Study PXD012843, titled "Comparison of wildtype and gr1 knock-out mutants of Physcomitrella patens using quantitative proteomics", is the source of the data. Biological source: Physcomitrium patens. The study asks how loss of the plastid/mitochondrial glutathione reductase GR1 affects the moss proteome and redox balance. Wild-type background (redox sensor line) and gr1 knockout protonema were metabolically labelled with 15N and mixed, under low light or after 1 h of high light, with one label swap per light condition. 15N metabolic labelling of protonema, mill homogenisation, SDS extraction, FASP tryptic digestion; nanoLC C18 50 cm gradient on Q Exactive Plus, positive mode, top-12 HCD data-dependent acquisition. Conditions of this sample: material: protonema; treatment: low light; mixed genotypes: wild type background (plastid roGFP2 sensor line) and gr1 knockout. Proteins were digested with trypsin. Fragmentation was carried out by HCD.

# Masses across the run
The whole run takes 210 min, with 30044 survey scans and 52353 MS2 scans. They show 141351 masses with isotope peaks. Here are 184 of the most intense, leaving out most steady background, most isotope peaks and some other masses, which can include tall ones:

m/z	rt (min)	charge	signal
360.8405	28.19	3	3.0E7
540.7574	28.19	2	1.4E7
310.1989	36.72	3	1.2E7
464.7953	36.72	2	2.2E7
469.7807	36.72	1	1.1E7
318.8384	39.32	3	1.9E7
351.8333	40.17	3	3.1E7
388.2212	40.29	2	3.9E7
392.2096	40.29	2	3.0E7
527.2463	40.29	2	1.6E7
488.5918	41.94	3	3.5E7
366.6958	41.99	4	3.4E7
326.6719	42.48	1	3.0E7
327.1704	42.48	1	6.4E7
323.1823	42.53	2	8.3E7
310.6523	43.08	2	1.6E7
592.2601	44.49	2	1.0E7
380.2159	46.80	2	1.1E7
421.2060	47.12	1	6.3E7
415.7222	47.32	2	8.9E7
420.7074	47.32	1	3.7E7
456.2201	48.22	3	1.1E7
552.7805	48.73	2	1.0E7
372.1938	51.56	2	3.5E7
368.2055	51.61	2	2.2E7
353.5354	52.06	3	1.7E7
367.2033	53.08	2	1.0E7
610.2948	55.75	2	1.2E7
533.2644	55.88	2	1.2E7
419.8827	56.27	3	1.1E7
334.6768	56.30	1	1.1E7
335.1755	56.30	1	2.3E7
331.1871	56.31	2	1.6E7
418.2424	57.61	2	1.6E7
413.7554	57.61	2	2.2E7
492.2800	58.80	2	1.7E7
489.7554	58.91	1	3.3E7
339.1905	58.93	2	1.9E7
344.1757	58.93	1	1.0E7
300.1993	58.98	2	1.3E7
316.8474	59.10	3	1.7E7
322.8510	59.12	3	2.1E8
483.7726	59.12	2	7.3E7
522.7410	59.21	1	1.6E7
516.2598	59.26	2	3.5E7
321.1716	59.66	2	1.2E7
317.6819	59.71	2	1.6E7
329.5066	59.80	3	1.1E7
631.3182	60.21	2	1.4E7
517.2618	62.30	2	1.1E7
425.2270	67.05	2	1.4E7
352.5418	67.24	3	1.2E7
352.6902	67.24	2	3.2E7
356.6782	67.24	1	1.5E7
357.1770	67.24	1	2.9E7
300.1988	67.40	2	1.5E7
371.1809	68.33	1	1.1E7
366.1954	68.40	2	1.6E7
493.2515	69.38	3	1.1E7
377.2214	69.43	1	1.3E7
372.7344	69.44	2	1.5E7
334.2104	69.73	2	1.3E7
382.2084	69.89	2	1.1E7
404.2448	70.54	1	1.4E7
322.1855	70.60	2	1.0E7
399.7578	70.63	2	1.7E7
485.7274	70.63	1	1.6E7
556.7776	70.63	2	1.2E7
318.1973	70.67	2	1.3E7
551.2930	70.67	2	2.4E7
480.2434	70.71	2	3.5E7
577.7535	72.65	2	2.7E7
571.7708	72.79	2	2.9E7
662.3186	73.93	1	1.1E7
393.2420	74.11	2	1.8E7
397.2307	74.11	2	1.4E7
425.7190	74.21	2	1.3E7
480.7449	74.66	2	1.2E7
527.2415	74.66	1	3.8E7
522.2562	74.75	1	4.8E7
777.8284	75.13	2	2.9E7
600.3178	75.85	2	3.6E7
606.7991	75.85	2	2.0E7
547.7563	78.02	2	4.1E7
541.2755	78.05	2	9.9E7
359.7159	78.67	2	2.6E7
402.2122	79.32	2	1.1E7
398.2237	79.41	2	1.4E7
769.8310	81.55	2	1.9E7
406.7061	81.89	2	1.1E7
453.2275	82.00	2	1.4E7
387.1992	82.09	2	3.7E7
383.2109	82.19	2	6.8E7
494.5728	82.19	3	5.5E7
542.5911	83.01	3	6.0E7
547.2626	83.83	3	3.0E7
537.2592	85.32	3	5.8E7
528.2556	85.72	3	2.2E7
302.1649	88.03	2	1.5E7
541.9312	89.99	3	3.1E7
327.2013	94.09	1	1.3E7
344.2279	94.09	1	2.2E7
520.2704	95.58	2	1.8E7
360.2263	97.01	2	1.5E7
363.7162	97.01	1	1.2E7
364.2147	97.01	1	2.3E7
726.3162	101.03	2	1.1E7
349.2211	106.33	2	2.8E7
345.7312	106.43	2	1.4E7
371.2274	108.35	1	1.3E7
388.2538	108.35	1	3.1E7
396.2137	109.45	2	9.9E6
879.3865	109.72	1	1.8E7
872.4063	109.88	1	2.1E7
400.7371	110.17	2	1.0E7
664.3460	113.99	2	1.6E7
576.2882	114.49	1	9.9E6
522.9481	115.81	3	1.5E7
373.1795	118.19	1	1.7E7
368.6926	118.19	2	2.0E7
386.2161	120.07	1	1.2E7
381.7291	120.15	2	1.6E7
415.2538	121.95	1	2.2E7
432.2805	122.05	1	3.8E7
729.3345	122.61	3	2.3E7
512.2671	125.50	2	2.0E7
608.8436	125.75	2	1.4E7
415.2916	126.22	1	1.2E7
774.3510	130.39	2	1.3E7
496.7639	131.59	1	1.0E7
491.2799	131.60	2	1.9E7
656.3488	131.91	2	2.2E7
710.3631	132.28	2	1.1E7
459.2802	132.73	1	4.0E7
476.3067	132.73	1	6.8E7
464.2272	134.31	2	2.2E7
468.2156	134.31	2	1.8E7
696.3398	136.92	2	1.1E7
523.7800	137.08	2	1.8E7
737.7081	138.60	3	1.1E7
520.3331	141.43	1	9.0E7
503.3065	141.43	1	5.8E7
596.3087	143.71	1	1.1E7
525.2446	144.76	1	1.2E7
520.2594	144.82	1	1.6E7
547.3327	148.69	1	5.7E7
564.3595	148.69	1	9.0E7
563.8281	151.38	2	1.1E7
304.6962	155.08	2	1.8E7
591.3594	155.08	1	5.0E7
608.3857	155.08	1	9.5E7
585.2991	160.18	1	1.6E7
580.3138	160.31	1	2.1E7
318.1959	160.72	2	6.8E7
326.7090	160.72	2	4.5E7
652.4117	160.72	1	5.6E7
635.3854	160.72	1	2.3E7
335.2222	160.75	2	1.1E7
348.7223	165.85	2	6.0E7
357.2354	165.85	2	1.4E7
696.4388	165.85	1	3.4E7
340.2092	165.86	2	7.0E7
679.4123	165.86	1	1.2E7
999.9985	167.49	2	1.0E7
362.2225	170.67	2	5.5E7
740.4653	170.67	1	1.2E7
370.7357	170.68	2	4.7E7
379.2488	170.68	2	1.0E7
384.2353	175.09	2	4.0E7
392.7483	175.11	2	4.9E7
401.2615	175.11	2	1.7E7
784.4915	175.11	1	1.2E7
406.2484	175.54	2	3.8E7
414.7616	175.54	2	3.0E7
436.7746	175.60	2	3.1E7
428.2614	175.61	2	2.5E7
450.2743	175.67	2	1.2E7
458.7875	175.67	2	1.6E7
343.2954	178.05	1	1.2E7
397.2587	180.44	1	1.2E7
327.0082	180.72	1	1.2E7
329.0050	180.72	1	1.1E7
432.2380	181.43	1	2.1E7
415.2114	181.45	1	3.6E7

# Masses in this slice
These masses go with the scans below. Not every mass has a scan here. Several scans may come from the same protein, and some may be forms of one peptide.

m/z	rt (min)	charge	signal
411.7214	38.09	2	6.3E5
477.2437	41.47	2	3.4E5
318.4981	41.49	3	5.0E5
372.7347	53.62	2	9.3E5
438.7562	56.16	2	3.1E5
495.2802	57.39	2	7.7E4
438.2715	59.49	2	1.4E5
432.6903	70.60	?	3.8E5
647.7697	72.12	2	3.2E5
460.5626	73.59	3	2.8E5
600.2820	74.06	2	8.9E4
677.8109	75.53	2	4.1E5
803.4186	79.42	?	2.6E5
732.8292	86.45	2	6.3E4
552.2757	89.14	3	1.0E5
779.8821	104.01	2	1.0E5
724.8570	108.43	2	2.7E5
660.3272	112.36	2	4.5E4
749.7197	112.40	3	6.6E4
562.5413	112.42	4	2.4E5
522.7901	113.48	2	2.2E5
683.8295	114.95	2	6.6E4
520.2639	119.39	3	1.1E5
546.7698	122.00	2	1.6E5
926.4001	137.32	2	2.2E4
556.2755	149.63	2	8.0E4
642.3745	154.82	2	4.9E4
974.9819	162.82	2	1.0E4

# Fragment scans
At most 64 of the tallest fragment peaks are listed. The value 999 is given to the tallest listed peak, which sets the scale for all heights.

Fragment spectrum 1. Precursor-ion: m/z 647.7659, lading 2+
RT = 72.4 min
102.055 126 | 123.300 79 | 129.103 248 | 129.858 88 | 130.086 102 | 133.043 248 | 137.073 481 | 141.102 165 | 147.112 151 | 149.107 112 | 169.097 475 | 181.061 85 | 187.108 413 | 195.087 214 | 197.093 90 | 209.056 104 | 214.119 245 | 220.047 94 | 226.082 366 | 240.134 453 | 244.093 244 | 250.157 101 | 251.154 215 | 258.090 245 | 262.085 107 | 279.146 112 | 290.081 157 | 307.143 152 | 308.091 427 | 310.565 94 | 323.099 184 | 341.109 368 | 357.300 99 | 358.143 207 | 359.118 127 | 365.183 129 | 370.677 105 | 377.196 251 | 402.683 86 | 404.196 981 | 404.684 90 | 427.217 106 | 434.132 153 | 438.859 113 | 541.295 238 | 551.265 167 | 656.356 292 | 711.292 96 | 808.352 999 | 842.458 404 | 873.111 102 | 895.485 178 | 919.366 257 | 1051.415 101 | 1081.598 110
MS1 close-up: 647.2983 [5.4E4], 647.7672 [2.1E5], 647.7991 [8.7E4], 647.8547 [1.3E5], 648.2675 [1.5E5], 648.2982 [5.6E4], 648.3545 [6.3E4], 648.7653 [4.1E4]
Top hit: ENDQPC[Carbamidomethyl]FPC[Carbamidomethyl]K - 99%
Fragment assignments:
808.352  y6
404.196  y3
341.109  b3-H2O
226.082  b2-H2O
919.366  y7-NH3
133.043  immonium C(cam)
129.103  y1-H2O
244.093  b2
551.265  y4
307.143  y2
147.112  y1
359.118  b3
102.055  a1
130.086  y1-NH3
1051.415  y8
711.292  y5
404.684  y6²⁺

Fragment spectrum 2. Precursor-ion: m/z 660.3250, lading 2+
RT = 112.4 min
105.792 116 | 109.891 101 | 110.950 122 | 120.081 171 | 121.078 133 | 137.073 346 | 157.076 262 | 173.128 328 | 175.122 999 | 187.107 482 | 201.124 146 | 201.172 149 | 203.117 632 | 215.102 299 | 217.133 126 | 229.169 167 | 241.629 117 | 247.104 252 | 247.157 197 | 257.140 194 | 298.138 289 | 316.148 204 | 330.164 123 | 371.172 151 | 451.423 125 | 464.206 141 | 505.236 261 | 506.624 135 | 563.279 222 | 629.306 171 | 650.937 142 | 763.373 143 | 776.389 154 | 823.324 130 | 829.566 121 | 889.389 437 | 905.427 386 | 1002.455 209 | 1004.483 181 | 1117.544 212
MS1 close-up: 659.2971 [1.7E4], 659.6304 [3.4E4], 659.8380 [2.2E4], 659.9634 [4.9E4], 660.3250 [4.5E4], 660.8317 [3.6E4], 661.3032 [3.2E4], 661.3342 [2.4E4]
Top hit: DVTVENVVDSSR - 99%
Fragment assignments:
175.122  y1
187.107  a2
905.427  y8
215.102  b2
298.138  b3-H2O
563.279  y5
316.148  b3
1004.483  y9
776.389  y7
464.206  y4
330.164  TVE internal

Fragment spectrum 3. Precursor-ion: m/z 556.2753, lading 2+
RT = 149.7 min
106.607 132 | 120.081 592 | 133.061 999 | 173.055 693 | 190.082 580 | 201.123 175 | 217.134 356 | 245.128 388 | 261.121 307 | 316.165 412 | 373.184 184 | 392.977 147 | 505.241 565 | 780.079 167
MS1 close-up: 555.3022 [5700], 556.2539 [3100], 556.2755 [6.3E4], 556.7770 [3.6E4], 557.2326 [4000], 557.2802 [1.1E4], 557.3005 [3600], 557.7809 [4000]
Top hit: ISTGFTPFAGN - 99%
Fragment assignments:
133.061  y1
173.055  y2-NH3
120.081  immonium F
190.082  y2
505.241  y5
316.165  PFA internal
245.128  PF internal
217.134  PF-CO internal
261.121  y3
201.123  b2

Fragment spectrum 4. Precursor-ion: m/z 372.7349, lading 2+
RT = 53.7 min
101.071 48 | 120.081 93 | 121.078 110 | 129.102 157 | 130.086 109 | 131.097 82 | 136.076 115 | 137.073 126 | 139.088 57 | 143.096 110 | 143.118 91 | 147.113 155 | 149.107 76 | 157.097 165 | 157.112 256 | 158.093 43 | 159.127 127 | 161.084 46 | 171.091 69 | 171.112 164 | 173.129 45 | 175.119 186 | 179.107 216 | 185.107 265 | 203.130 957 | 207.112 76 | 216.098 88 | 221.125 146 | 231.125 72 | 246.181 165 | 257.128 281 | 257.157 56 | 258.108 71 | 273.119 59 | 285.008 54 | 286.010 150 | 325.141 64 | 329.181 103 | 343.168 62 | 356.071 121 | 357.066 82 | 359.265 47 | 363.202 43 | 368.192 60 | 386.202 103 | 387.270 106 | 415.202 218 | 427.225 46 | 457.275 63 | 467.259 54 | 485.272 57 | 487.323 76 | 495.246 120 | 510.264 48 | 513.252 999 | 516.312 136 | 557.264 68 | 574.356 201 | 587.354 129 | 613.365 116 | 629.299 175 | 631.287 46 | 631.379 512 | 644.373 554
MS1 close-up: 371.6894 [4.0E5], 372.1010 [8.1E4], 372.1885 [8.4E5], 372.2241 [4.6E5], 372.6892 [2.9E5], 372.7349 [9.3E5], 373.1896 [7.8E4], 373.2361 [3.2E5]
Top hit: LGSGALVK - 99%
Fragment assignments:
631.379  y7
574.356  y6
246.181  y2
171.112  b2
129.102  y1-H2O
147.113  y1
613.365  y7-H2O
130.086  y1-NH3
386.202  b5
143.118  a2
487.323  y5
368.192  b5-H2O
359.265  y3

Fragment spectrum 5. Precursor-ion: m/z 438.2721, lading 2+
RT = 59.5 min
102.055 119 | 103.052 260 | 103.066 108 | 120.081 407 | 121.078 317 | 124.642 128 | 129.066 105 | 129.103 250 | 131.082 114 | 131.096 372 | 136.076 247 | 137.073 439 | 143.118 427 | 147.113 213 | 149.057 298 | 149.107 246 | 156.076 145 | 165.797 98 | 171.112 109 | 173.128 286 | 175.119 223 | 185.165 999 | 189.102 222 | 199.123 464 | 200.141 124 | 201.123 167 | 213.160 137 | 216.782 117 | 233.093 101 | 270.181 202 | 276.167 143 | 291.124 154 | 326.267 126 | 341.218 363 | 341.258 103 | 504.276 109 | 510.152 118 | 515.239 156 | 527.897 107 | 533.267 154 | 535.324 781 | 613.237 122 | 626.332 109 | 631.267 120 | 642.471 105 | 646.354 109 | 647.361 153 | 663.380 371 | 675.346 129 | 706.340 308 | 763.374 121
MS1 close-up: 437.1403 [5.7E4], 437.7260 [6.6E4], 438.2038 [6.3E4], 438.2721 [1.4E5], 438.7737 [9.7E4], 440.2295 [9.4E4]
Top hit: VIGAPPPPK - 98%
Fragment assignments:
185.165  a2
535.324  b6
663.380  y7
341.218  b4
129.103  y1-H2O
147.113  y1
270.181  b3
213.160  b2
646.354  y7-NH3

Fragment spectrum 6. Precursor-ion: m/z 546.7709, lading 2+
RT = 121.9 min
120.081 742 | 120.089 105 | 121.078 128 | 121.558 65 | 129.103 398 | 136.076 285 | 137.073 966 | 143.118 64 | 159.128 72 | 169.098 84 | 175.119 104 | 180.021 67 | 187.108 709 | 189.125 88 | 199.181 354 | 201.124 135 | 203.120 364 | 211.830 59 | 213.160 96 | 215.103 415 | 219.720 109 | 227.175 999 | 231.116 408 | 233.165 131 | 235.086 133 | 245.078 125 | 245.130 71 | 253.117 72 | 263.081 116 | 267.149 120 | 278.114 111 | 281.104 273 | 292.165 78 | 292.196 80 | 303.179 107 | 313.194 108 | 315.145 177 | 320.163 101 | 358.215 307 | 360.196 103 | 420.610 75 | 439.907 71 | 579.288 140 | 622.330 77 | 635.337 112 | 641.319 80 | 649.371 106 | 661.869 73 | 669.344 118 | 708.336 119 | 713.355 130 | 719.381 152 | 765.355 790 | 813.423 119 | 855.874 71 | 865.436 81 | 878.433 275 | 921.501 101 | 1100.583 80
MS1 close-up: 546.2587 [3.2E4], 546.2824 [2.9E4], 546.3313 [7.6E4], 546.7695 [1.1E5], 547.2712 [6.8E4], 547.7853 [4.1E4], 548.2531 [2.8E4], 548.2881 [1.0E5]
Top hit: DVIGEFEQR - 99%
Fragment assignments:
765.355  y6
120.081  immonium F
187.108  a2
215.103  b2
878.433  y7
579.288  y4
708.336  y5
303.179  y2
175.119  y1

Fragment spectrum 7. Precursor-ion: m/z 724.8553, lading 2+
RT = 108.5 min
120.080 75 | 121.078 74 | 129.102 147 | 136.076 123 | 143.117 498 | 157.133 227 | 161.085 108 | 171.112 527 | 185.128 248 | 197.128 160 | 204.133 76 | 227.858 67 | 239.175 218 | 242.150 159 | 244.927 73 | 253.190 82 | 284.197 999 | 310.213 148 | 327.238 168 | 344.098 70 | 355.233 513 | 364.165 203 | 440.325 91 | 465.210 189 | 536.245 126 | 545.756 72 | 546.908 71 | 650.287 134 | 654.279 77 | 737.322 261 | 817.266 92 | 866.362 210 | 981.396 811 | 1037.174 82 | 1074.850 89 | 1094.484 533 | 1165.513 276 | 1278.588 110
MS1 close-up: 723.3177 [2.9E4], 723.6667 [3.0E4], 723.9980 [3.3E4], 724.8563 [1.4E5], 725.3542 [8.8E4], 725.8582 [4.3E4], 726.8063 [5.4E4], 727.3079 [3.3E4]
Top hit: GILAIDESNATC[Carbamidomethyl]GK - 99%
Fragment assignments:
284.197  b3
981.396  y9
1094.484  y10
171.112  b2
355.233  b4
143.117  a2
1165.513  y11
737.322  y7
185.128  LA internal
157.133  LA-CO internal
866.362  y8
364.165  y3
465.210  y4
327.238  a4
129.102  y1-H2O
650.287  y6
536.245  y5
1278.588  y12
204.133  y2

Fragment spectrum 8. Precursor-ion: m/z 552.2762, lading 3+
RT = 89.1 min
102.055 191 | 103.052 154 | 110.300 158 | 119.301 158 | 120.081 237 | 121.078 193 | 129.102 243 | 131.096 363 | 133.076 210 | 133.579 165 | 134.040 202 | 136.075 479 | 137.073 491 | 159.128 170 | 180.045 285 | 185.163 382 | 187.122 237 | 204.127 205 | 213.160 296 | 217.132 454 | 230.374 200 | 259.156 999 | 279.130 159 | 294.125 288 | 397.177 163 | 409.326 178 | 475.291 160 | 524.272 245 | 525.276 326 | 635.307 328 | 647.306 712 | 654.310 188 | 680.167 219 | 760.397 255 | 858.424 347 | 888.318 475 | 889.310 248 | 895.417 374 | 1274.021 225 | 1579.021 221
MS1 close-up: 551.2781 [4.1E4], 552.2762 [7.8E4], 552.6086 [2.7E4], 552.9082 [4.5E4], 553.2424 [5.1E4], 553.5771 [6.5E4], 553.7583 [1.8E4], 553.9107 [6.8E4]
Top hit: KVDYEPYIDQQTR - 90%
Fragment assignments:
647.306  y5
136.075  immonium Y
895.417  b7
635.307  b5
760.397  y6
102.055  immonium E

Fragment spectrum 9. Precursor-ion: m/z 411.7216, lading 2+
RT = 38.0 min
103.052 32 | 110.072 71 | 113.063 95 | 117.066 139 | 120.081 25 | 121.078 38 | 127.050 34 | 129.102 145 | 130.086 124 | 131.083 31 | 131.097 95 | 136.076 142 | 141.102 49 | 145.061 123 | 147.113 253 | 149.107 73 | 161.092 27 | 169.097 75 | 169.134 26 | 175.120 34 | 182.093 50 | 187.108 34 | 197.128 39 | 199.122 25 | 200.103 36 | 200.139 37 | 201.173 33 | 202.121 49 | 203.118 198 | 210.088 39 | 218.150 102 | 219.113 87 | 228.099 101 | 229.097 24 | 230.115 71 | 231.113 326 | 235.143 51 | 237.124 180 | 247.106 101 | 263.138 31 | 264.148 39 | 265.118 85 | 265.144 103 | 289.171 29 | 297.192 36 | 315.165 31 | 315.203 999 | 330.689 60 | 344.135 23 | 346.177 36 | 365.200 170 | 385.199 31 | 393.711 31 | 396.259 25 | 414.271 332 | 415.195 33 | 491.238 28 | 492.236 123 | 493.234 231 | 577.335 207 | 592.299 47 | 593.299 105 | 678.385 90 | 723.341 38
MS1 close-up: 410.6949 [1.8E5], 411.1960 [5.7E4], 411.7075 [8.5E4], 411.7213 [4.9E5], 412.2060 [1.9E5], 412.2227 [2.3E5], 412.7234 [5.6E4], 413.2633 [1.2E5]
Top hit: GSTYVPAK - 99%
Fragment assignments:
315.203  y3
414.271  y4
147.113  y1
577.335  y5
237.124  TY-CO internal
129.102  y1-H2O
136.076  immonium Y
117.066  a2
130.086  y1-NH3
145.061  b2
218.150  y2
228.099  b3-H2O
247.106  TY-H2O internal
678.385  y6
265.118  TY internal
169.097  PA internal
330.689  y6-H2O²⁺
235.143  YV-CO internal
141.102  PA-CO internal
197.128  VP internal
200.139  y2-H2O
297.192  y3-H2O
127.050  b2-H2O
263.138  YV internal
289.171  y5²⁺
169.134  VP-CO internal
396.259  y4-H2O

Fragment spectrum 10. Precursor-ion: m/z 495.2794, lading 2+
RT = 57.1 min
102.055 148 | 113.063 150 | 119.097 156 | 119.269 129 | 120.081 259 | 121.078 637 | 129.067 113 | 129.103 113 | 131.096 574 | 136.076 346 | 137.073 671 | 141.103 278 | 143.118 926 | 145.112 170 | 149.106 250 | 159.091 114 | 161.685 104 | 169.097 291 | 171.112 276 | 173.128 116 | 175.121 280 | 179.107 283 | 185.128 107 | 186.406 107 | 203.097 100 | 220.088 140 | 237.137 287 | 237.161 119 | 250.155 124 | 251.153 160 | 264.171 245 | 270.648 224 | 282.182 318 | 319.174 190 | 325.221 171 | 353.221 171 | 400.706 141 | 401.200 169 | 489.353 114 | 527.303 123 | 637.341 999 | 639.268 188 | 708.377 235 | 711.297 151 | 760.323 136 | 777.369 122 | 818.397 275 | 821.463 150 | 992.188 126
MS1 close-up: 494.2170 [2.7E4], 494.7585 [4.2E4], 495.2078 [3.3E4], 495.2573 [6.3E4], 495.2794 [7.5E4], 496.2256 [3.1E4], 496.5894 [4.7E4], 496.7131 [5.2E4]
Top hit: APLAPPPGGGR - 99%
Fragment assignments:
637.341  y7
282.182  b3
169.097  b2
175.121  y1
141.103  a2
264.171  b3-H2O
708.377  y8
270.648  y6²⁺
319.174  y7²⁺
353.221  b4
325.221  a4
821.463  y9

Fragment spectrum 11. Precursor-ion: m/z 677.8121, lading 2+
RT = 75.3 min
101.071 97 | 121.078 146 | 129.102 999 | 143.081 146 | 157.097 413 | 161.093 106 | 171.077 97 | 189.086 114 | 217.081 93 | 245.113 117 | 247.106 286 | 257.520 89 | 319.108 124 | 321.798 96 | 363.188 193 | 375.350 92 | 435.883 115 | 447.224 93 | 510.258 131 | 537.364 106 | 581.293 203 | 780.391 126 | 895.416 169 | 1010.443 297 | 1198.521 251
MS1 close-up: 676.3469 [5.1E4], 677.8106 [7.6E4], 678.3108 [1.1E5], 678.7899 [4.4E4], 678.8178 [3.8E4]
Top hit: GVSTDDAQAFSEK - 99%
Fragment assignments:
129.102  a2
157.097  b2
1010.443  y9
1198.521  y11
581.293  y5
363.188  y3
895.416  y8
510.258  y4
780.391  y7
189.086  ST internal
161.093  ST-CO internal
171.077  ST-H2O internal
101.071  immonium Q
217.081  TD internal

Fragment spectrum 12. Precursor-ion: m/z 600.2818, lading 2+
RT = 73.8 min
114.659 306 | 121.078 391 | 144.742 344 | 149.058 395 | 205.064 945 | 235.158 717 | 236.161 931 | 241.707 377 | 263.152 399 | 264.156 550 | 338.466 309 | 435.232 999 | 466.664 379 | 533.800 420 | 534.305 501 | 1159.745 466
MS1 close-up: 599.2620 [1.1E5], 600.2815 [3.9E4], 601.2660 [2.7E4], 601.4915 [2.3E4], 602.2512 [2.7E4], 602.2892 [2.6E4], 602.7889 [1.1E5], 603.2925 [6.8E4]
Top hit: M[Oxidation]GSQVM[Oxidation]VPYR - 90%
Fragment assignments:
435.232  y3
205.064  b2
534.305  y4

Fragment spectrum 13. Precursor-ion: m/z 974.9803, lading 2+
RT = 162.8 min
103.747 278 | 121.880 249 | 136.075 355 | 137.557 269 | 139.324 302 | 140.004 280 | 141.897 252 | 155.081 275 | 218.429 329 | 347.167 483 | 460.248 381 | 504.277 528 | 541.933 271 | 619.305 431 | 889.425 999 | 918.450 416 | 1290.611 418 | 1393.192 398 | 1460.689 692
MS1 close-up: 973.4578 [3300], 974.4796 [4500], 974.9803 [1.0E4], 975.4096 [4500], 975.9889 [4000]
Top hit: LGPGYGLDQEWIDTVER with an M+1 precursor - 90%
Fragment assignments:
889.425  y15²⁺
1460.689  y12
504.277  y4
619.305  y5
136.075  immonium Y
155.081  GP internal

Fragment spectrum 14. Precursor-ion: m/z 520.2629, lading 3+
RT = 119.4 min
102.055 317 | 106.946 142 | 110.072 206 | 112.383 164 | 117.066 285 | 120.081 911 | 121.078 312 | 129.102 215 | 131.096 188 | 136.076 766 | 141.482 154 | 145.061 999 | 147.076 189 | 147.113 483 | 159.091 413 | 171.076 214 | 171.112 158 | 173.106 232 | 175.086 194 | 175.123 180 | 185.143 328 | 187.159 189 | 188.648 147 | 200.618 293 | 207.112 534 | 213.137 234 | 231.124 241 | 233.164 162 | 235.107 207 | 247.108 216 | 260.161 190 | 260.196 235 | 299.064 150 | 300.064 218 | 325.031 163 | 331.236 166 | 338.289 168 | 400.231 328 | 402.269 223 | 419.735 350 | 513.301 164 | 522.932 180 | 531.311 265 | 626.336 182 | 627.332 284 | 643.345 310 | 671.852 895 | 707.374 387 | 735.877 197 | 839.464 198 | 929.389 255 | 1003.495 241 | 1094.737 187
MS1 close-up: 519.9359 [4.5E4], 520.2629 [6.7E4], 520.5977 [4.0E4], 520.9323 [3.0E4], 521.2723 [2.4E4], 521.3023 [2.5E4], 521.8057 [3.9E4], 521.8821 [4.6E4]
Top hit: AYLHAEEDVEAALK - 99%
Fragment assignments:
136.076  immonium Y
207.112  a2
147.113  y1
102.055  immonium E
531.311  y5
929.389  b8
1003.495  y9
260.196  y2
402.269  y4
129.102  y1-H2O
235.107  b2
110.072  immonium H
331.236  y3
513.301  y5-H2O

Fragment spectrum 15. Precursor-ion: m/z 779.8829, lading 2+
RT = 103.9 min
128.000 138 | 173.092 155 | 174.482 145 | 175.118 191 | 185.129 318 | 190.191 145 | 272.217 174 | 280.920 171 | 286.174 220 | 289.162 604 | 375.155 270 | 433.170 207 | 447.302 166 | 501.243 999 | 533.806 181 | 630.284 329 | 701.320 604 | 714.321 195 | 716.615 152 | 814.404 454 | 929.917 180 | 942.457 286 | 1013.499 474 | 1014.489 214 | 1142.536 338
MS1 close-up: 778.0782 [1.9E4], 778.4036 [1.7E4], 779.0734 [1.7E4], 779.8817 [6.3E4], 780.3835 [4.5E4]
Top hit: IATMEAQLAEPDNR - 99%
Fragment assignments:
501.243  y4
289.162  y2
701.320  y6
1013.499  y9
814.404  y7
1142.536  y10
630.284  y5
185.129  b2
942.457  y8
286.174  b3
714.321  y13-H2O²⁺
175.118  y1
173.092  AT internal

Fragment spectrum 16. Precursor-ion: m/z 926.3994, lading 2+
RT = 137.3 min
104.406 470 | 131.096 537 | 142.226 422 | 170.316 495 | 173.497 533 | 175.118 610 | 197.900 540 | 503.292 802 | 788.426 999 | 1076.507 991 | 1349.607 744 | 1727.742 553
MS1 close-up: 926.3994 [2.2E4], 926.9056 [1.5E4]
Top hit: GSNDESWC[Carbamidomethyl]QGLDGLASR - 90%
Fragment assignments:
788.426  y8
1076.507  y10
503.292  y5
1349.607  y12
175.118  y1

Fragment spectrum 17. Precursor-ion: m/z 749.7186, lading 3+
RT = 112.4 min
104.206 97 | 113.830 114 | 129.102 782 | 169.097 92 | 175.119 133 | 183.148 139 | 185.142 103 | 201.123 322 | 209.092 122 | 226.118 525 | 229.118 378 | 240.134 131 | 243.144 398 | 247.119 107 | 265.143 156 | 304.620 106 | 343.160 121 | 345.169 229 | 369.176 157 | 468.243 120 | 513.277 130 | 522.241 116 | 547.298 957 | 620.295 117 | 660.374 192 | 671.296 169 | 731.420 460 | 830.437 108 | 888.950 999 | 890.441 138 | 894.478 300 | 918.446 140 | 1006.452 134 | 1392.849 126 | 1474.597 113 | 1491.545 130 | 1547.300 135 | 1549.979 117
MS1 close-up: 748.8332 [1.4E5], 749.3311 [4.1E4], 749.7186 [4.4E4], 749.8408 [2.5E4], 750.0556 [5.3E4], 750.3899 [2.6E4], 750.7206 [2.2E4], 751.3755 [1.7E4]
Top hit: VENKPAAEVGDDKYAIPFAGR - 90%
Fragment assignments:
888.950  y17²⁺
547.298  y5
731.420  y7
243.144  NK internal
229.118  b2
201.123  a2
894.478  y8
660.374  y6
369.176  PAAE internal
890.441  b17-H2O²⁺
175.119  y1
240.134  PAA internal
343.160  b3
468.243  PAAEV internal
169.097  PA internal

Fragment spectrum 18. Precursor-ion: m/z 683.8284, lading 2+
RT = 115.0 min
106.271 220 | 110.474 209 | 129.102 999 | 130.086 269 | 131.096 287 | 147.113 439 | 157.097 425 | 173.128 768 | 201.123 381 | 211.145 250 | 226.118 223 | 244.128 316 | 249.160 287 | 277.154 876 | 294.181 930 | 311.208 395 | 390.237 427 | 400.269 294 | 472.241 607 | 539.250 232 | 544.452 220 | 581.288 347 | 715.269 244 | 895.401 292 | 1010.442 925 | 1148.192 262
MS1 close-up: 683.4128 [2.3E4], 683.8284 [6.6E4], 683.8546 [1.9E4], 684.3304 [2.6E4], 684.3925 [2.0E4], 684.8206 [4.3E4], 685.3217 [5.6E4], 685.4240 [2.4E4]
Top hit: GVSLDDAQSFAEK - 99%
Fragment assignments:
129.102  a2
1010.442  y9
173.128  SL-CO internal
472.241  b5
147.113  y1
157.097  b2
201.123  SL internal
581.288  y5
244.128  b3
895.401  y8
130.086  y1-NH3
226.118  b3-H2O

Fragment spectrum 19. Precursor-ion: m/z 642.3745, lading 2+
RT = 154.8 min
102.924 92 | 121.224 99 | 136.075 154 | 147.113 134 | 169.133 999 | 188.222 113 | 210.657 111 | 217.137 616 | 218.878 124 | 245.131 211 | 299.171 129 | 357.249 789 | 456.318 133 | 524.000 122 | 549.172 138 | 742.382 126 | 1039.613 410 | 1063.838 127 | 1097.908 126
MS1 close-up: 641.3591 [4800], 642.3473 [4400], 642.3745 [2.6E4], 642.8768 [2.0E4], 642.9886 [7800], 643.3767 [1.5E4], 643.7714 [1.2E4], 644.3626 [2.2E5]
Top hit: LMGDLGQIVPIK - 90%
Fragment assignments:
357.249  y3
217.137  a2
1039.613  y10
245.131  b2
147.113  y1
456.318  y4
299.171  LGQ internal

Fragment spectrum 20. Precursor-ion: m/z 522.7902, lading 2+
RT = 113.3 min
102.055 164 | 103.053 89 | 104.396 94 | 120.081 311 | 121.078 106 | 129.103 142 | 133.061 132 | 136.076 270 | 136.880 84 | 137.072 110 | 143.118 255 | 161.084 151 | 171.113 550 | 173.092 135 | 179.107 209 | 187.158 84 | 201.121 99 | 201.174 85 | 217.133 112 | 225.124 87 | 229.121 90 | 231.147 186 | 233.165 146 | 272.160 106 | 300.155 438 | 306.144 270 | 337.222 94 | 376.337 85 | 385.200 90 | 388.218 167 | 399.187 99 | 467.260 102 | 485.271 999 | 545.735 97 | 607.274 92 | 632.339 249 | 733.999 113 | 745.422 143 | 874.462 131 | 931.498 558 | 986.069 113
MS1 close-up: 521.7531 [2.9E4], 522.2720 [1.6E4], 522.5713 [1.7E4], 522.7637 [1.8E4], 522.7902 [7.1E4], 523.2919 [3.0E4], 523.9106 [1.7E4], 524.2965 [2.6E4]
Top hit: IGELFPGPSK - 99%
Fragment assignments:
485.271  y5
171.113  b2
300.155  b3
120.081  immonium F
143.118  a2
632.339  y6
388.218  y4
102.055  immonium E
745.422  y7
129.103  y1-H2O
874.462  y8
272.160  a3
467.260  y5-H2O

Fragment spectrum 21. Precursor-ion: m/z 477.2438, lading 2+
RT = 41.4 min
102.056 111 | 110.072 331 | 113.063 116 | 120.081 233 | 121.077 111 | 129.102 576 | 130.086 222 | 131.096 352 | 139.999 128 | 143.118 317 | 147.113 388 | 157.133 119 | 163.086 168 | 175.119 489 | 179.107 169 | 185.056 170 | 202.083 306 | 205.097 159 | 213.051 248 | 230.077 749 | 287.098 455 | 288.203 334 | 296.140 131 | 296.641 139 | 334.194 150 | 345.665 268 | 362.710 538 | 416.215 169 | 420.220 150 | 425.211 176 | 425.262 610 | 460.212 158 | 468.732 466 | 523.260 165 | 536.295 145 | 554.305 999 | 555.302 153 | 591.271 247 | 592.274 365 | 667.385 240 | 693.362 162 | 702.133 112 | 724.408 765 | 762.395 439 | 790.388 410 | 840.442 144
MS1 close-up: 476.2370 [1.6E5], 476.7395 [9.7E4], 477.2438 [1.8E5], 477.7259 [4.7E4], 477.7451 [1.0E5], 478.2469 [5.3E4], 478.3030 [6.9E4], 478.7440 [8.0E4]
Top hit: NDGIEHLR - 99%
Fragment assignments:
554.305  y4
724.408  y6
230.077  b2
425.262  y3
362.710  y6²⁺
175.119  y1
468.732  precursor-NH3²⁺
287.098  b3
288.203  y2
110.072  immonium H
202.083  a2
213.051  b2-NH3
667.385  y5
420.220  y7²⁺
334.194  y5²⁺
536.295  y4-H2O
102.056  immonium E

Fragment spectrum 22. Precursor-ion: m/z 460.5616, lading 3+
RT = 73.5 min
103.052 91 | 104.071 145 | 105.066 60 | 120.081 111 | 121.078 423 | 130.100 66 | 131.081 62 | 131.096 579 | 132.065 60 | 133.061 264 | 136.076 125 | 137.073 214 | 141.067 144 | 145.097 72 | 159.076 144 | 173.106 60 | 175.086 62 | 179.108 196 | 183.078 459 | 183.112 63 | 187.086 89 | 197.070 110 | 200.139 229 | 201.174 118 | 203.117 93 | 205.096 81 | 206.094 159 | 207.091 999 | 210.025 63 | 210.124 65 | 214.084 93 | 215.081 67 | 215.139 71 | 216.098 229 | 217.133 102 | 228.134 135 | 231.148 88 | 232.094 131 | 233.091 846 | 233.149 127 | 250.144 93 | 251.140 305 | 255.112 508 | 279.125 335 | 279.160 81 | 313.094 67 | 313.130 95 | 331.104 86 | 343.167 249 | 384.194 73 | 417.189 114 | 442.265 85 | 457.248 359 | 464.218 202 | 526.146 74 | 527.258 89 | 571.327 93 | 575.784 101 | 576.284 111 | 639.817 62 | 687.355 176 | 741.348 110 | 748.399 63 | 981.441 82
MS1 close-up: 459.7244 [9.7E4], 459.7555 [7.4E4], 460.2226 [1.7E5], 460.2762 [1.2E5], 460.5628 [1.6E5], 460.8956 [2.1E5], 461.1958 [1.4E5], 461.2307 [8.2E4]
Top hit: TGAPGEYRPEFR - 90%
Fragment assignments:
687.355  y5-NH3
159.076  b2
141.067  b2-H2O
136.076  immonium Y
120.081  immonium F
576.284  y9²⁺ iso1
575.784  y9²⁺
527.258  y8²⁺
384.194  b5
131.081  a2
639.817  y11²⁺

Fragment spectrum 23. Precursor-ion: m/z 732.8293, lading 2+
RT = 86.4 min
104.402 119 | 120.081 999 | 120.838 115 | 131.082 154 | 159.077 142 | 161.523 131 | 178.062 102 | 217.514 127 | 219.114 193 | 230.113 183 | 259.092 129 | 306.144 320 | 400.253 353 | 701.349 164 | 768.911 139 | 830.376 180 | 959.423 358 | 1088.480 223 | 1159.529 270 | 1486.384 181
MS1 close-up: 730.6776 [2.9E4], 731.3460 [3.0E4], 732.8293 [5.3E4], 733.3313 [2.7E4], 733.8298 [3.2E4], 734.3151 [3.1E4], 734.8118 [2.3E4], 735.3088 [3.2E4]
Top hit: SAFAEEEADDGPVK - 99%
Fragment assignments:
120.081  immonium F
959.423  y9
400.253  y4
306.144  b3
1159.529  y11
1088.480  y10
219.114  AF internal
830.376  y8
701.349  y7
131.082  a2
159.077  b2
259.092  EE internal

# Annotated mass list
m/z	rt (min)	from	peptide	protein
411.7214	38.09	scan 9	GSTYVPAK	GST N-terminal domain-containing protein (A0A2K1KUA5)
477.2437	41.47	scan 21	NDGIEHLR	Plectin/eS10 N-terminal domain-containing protein (A9RNA9)
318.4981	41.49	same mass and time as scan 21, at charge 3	NDGIEHLR	Plectin/eS10 N-terminal domain-containing protein (A9RNA9)
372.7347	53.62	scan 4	LGSGALVK	GST N-terminal domain-containing protein (A0A2K1KUA5)
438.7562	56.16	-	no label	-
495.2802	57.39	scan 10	APLAPPPGGGR	NECAP PHear domain-containing protein (A0A2K1JPI3)
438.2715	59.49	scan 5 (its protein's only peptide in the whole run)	VIGAPPPPK	Uncharacterized protein (A0A2K1IFE8) (rests on one peptide)
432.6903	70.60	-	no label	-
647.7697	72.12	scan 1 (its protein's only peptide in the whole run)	ENDQPC[Carbamidomethyl]FPC[Carbamidomethyl]K	Protein SPA, chloroplastic (A0A2K1IA21) (rests on one peptide)
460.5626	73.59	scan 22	TGAPGEYRPEFR	a variant or close relative of Plectin/eS10 N-terminal domain-containing protein (A9RNA9)
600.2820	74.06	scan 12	M[Oxidation]GSQVM[Oxidation]VPYR	NAD-dependent epimerase/dehydratase domain-containing protein (A9SHF0)
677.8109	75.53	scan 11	GVSTDDAQAFSEK	Rab11/RabA-family small GTPase (A9SJB2)
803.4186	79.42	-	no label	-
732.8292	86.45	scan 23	SAFAEEEADDGPVK	Eukaryotic translation initiation factor 5B (A0A2K1KQE7)
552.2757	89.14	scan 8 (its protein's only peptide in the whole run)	KVDYEPYIDQQTR	chlB (rests on one peptide)
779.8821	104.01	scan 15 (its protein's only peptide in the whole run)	IATMEAQLAEPDNR	TCHQD class glutathione S-transferase (A0A7I4ANA2) (rests on one peptide)
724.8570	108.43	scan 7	GILAIDESNATC[Carbamidomethyl]GK	Fructose-bisphosphate aldolase (A0A2K1L1Z3)
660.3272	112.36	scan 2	DVTVENVVDSSR	NECAP PHear domain-containing protein (A0A2K1JPI3)
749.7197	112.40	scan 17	VENKPAAEVGDDKYAIPFAGR	GST N-terminal domain-containing protein (A0A2K1KUA5)
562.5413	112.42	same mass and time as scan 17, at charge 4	VENKPAAEVGDDKYAIPFAGR	GST N-terminal domain-containing protein (A0A2K1KUA5)
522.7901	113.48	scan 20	IGELFPGPSK	Magnesium-protoporphyrin IX methyltransferase C-terminal domain-containing protein (A0A2K1JS35)
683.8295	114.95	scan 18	GVSLDDAQSFAEK	a variant or close relative of Rab11/RabA-family small GTPase (A9SJB2)
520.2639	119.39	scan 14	AYLHAEEDVEAALK	Magnesium-protoporphyrin IX methyltransferase C-terminal domain-containing protein (A0A2K1JS35)
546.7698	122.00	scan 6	DVIGEFEQR	Eukaryotic translation initiation factor 5B (A0A2K1KQE7)
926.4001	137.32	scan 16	GSNDESWC[Carbamidomethyl]QGLDGLASR	Fructose-bisphosphate aldolase (A0A2K1L1Z3)
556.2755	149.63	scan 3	ISTGFTPFAGN	23 kDa subunit of oxygen evolving system of photosystem II (A9SG93)
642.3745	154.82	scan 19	LMGDLGQIVPIK	NAD-dependent epimerase/dehydratase domain-containing protein (A9SHF0)
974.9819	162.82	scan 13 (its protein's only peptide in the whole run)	LGPGYGLDQEWIDTVER with an M+1 precursor	PCI domain-containing protein (A9RVN7) (rests on one peptide)

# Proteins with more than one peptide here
- Scans 2 and 10: 2 peptides of NECAP PHear domain-containing protein (LOC112289754, A0A2K1JPI3). These scans cover residues 82-93 and 200-210 of its 293 residues.
- Scans 4, 9 and 17: 3 peptides of GST N-terminal domain-containing protein (LOC112280458, A0A2K1KUA5). These scans cover residues 101-108, 112-132 and 254-261 of its 347 residues.
- Scans 6 and 23: 2 peptides of Eukaryotic translation initiation factor 5B (LOC112280811, A0A2K1KQE7). These scans cover residues 769-782 and 1016-1024 of its 1458 residues.
- Scans 7 and 16: 2 peptides of Fructose-bisphosphate aldolase (LOC112279073, A0A2K1L1Z3). These scans cover residues 63-76 and 151-167 of its 393 residues.
- Scans 11 and 18: 2 peptides of Rab11/RabA-family small GTPase (LOC112292589, A9SJB2) or of its close relatives.
- Scans 12 and 19: 2 peptides of NAD-dependent epimerase/dehydratase domain-containing protein (LOC112291441, A9SHF0). These scans cover residues 96-105 and 116-127 of its 405 residues.
- Scans 14 and 20: 2 peptides of Magnesium-protoporphyrin IX methyltransferase C-terminal domain-containing protein (LOC112289849, A0A2K1JS35). These scans cover residues 302-311 and 315-328 of its 358 residues.
- Scans 21 and 22: 2 peptides of Plectin/eS10 N-terminal domain-containing protein (LOC112276686, A9RNA9) or of its close relatives.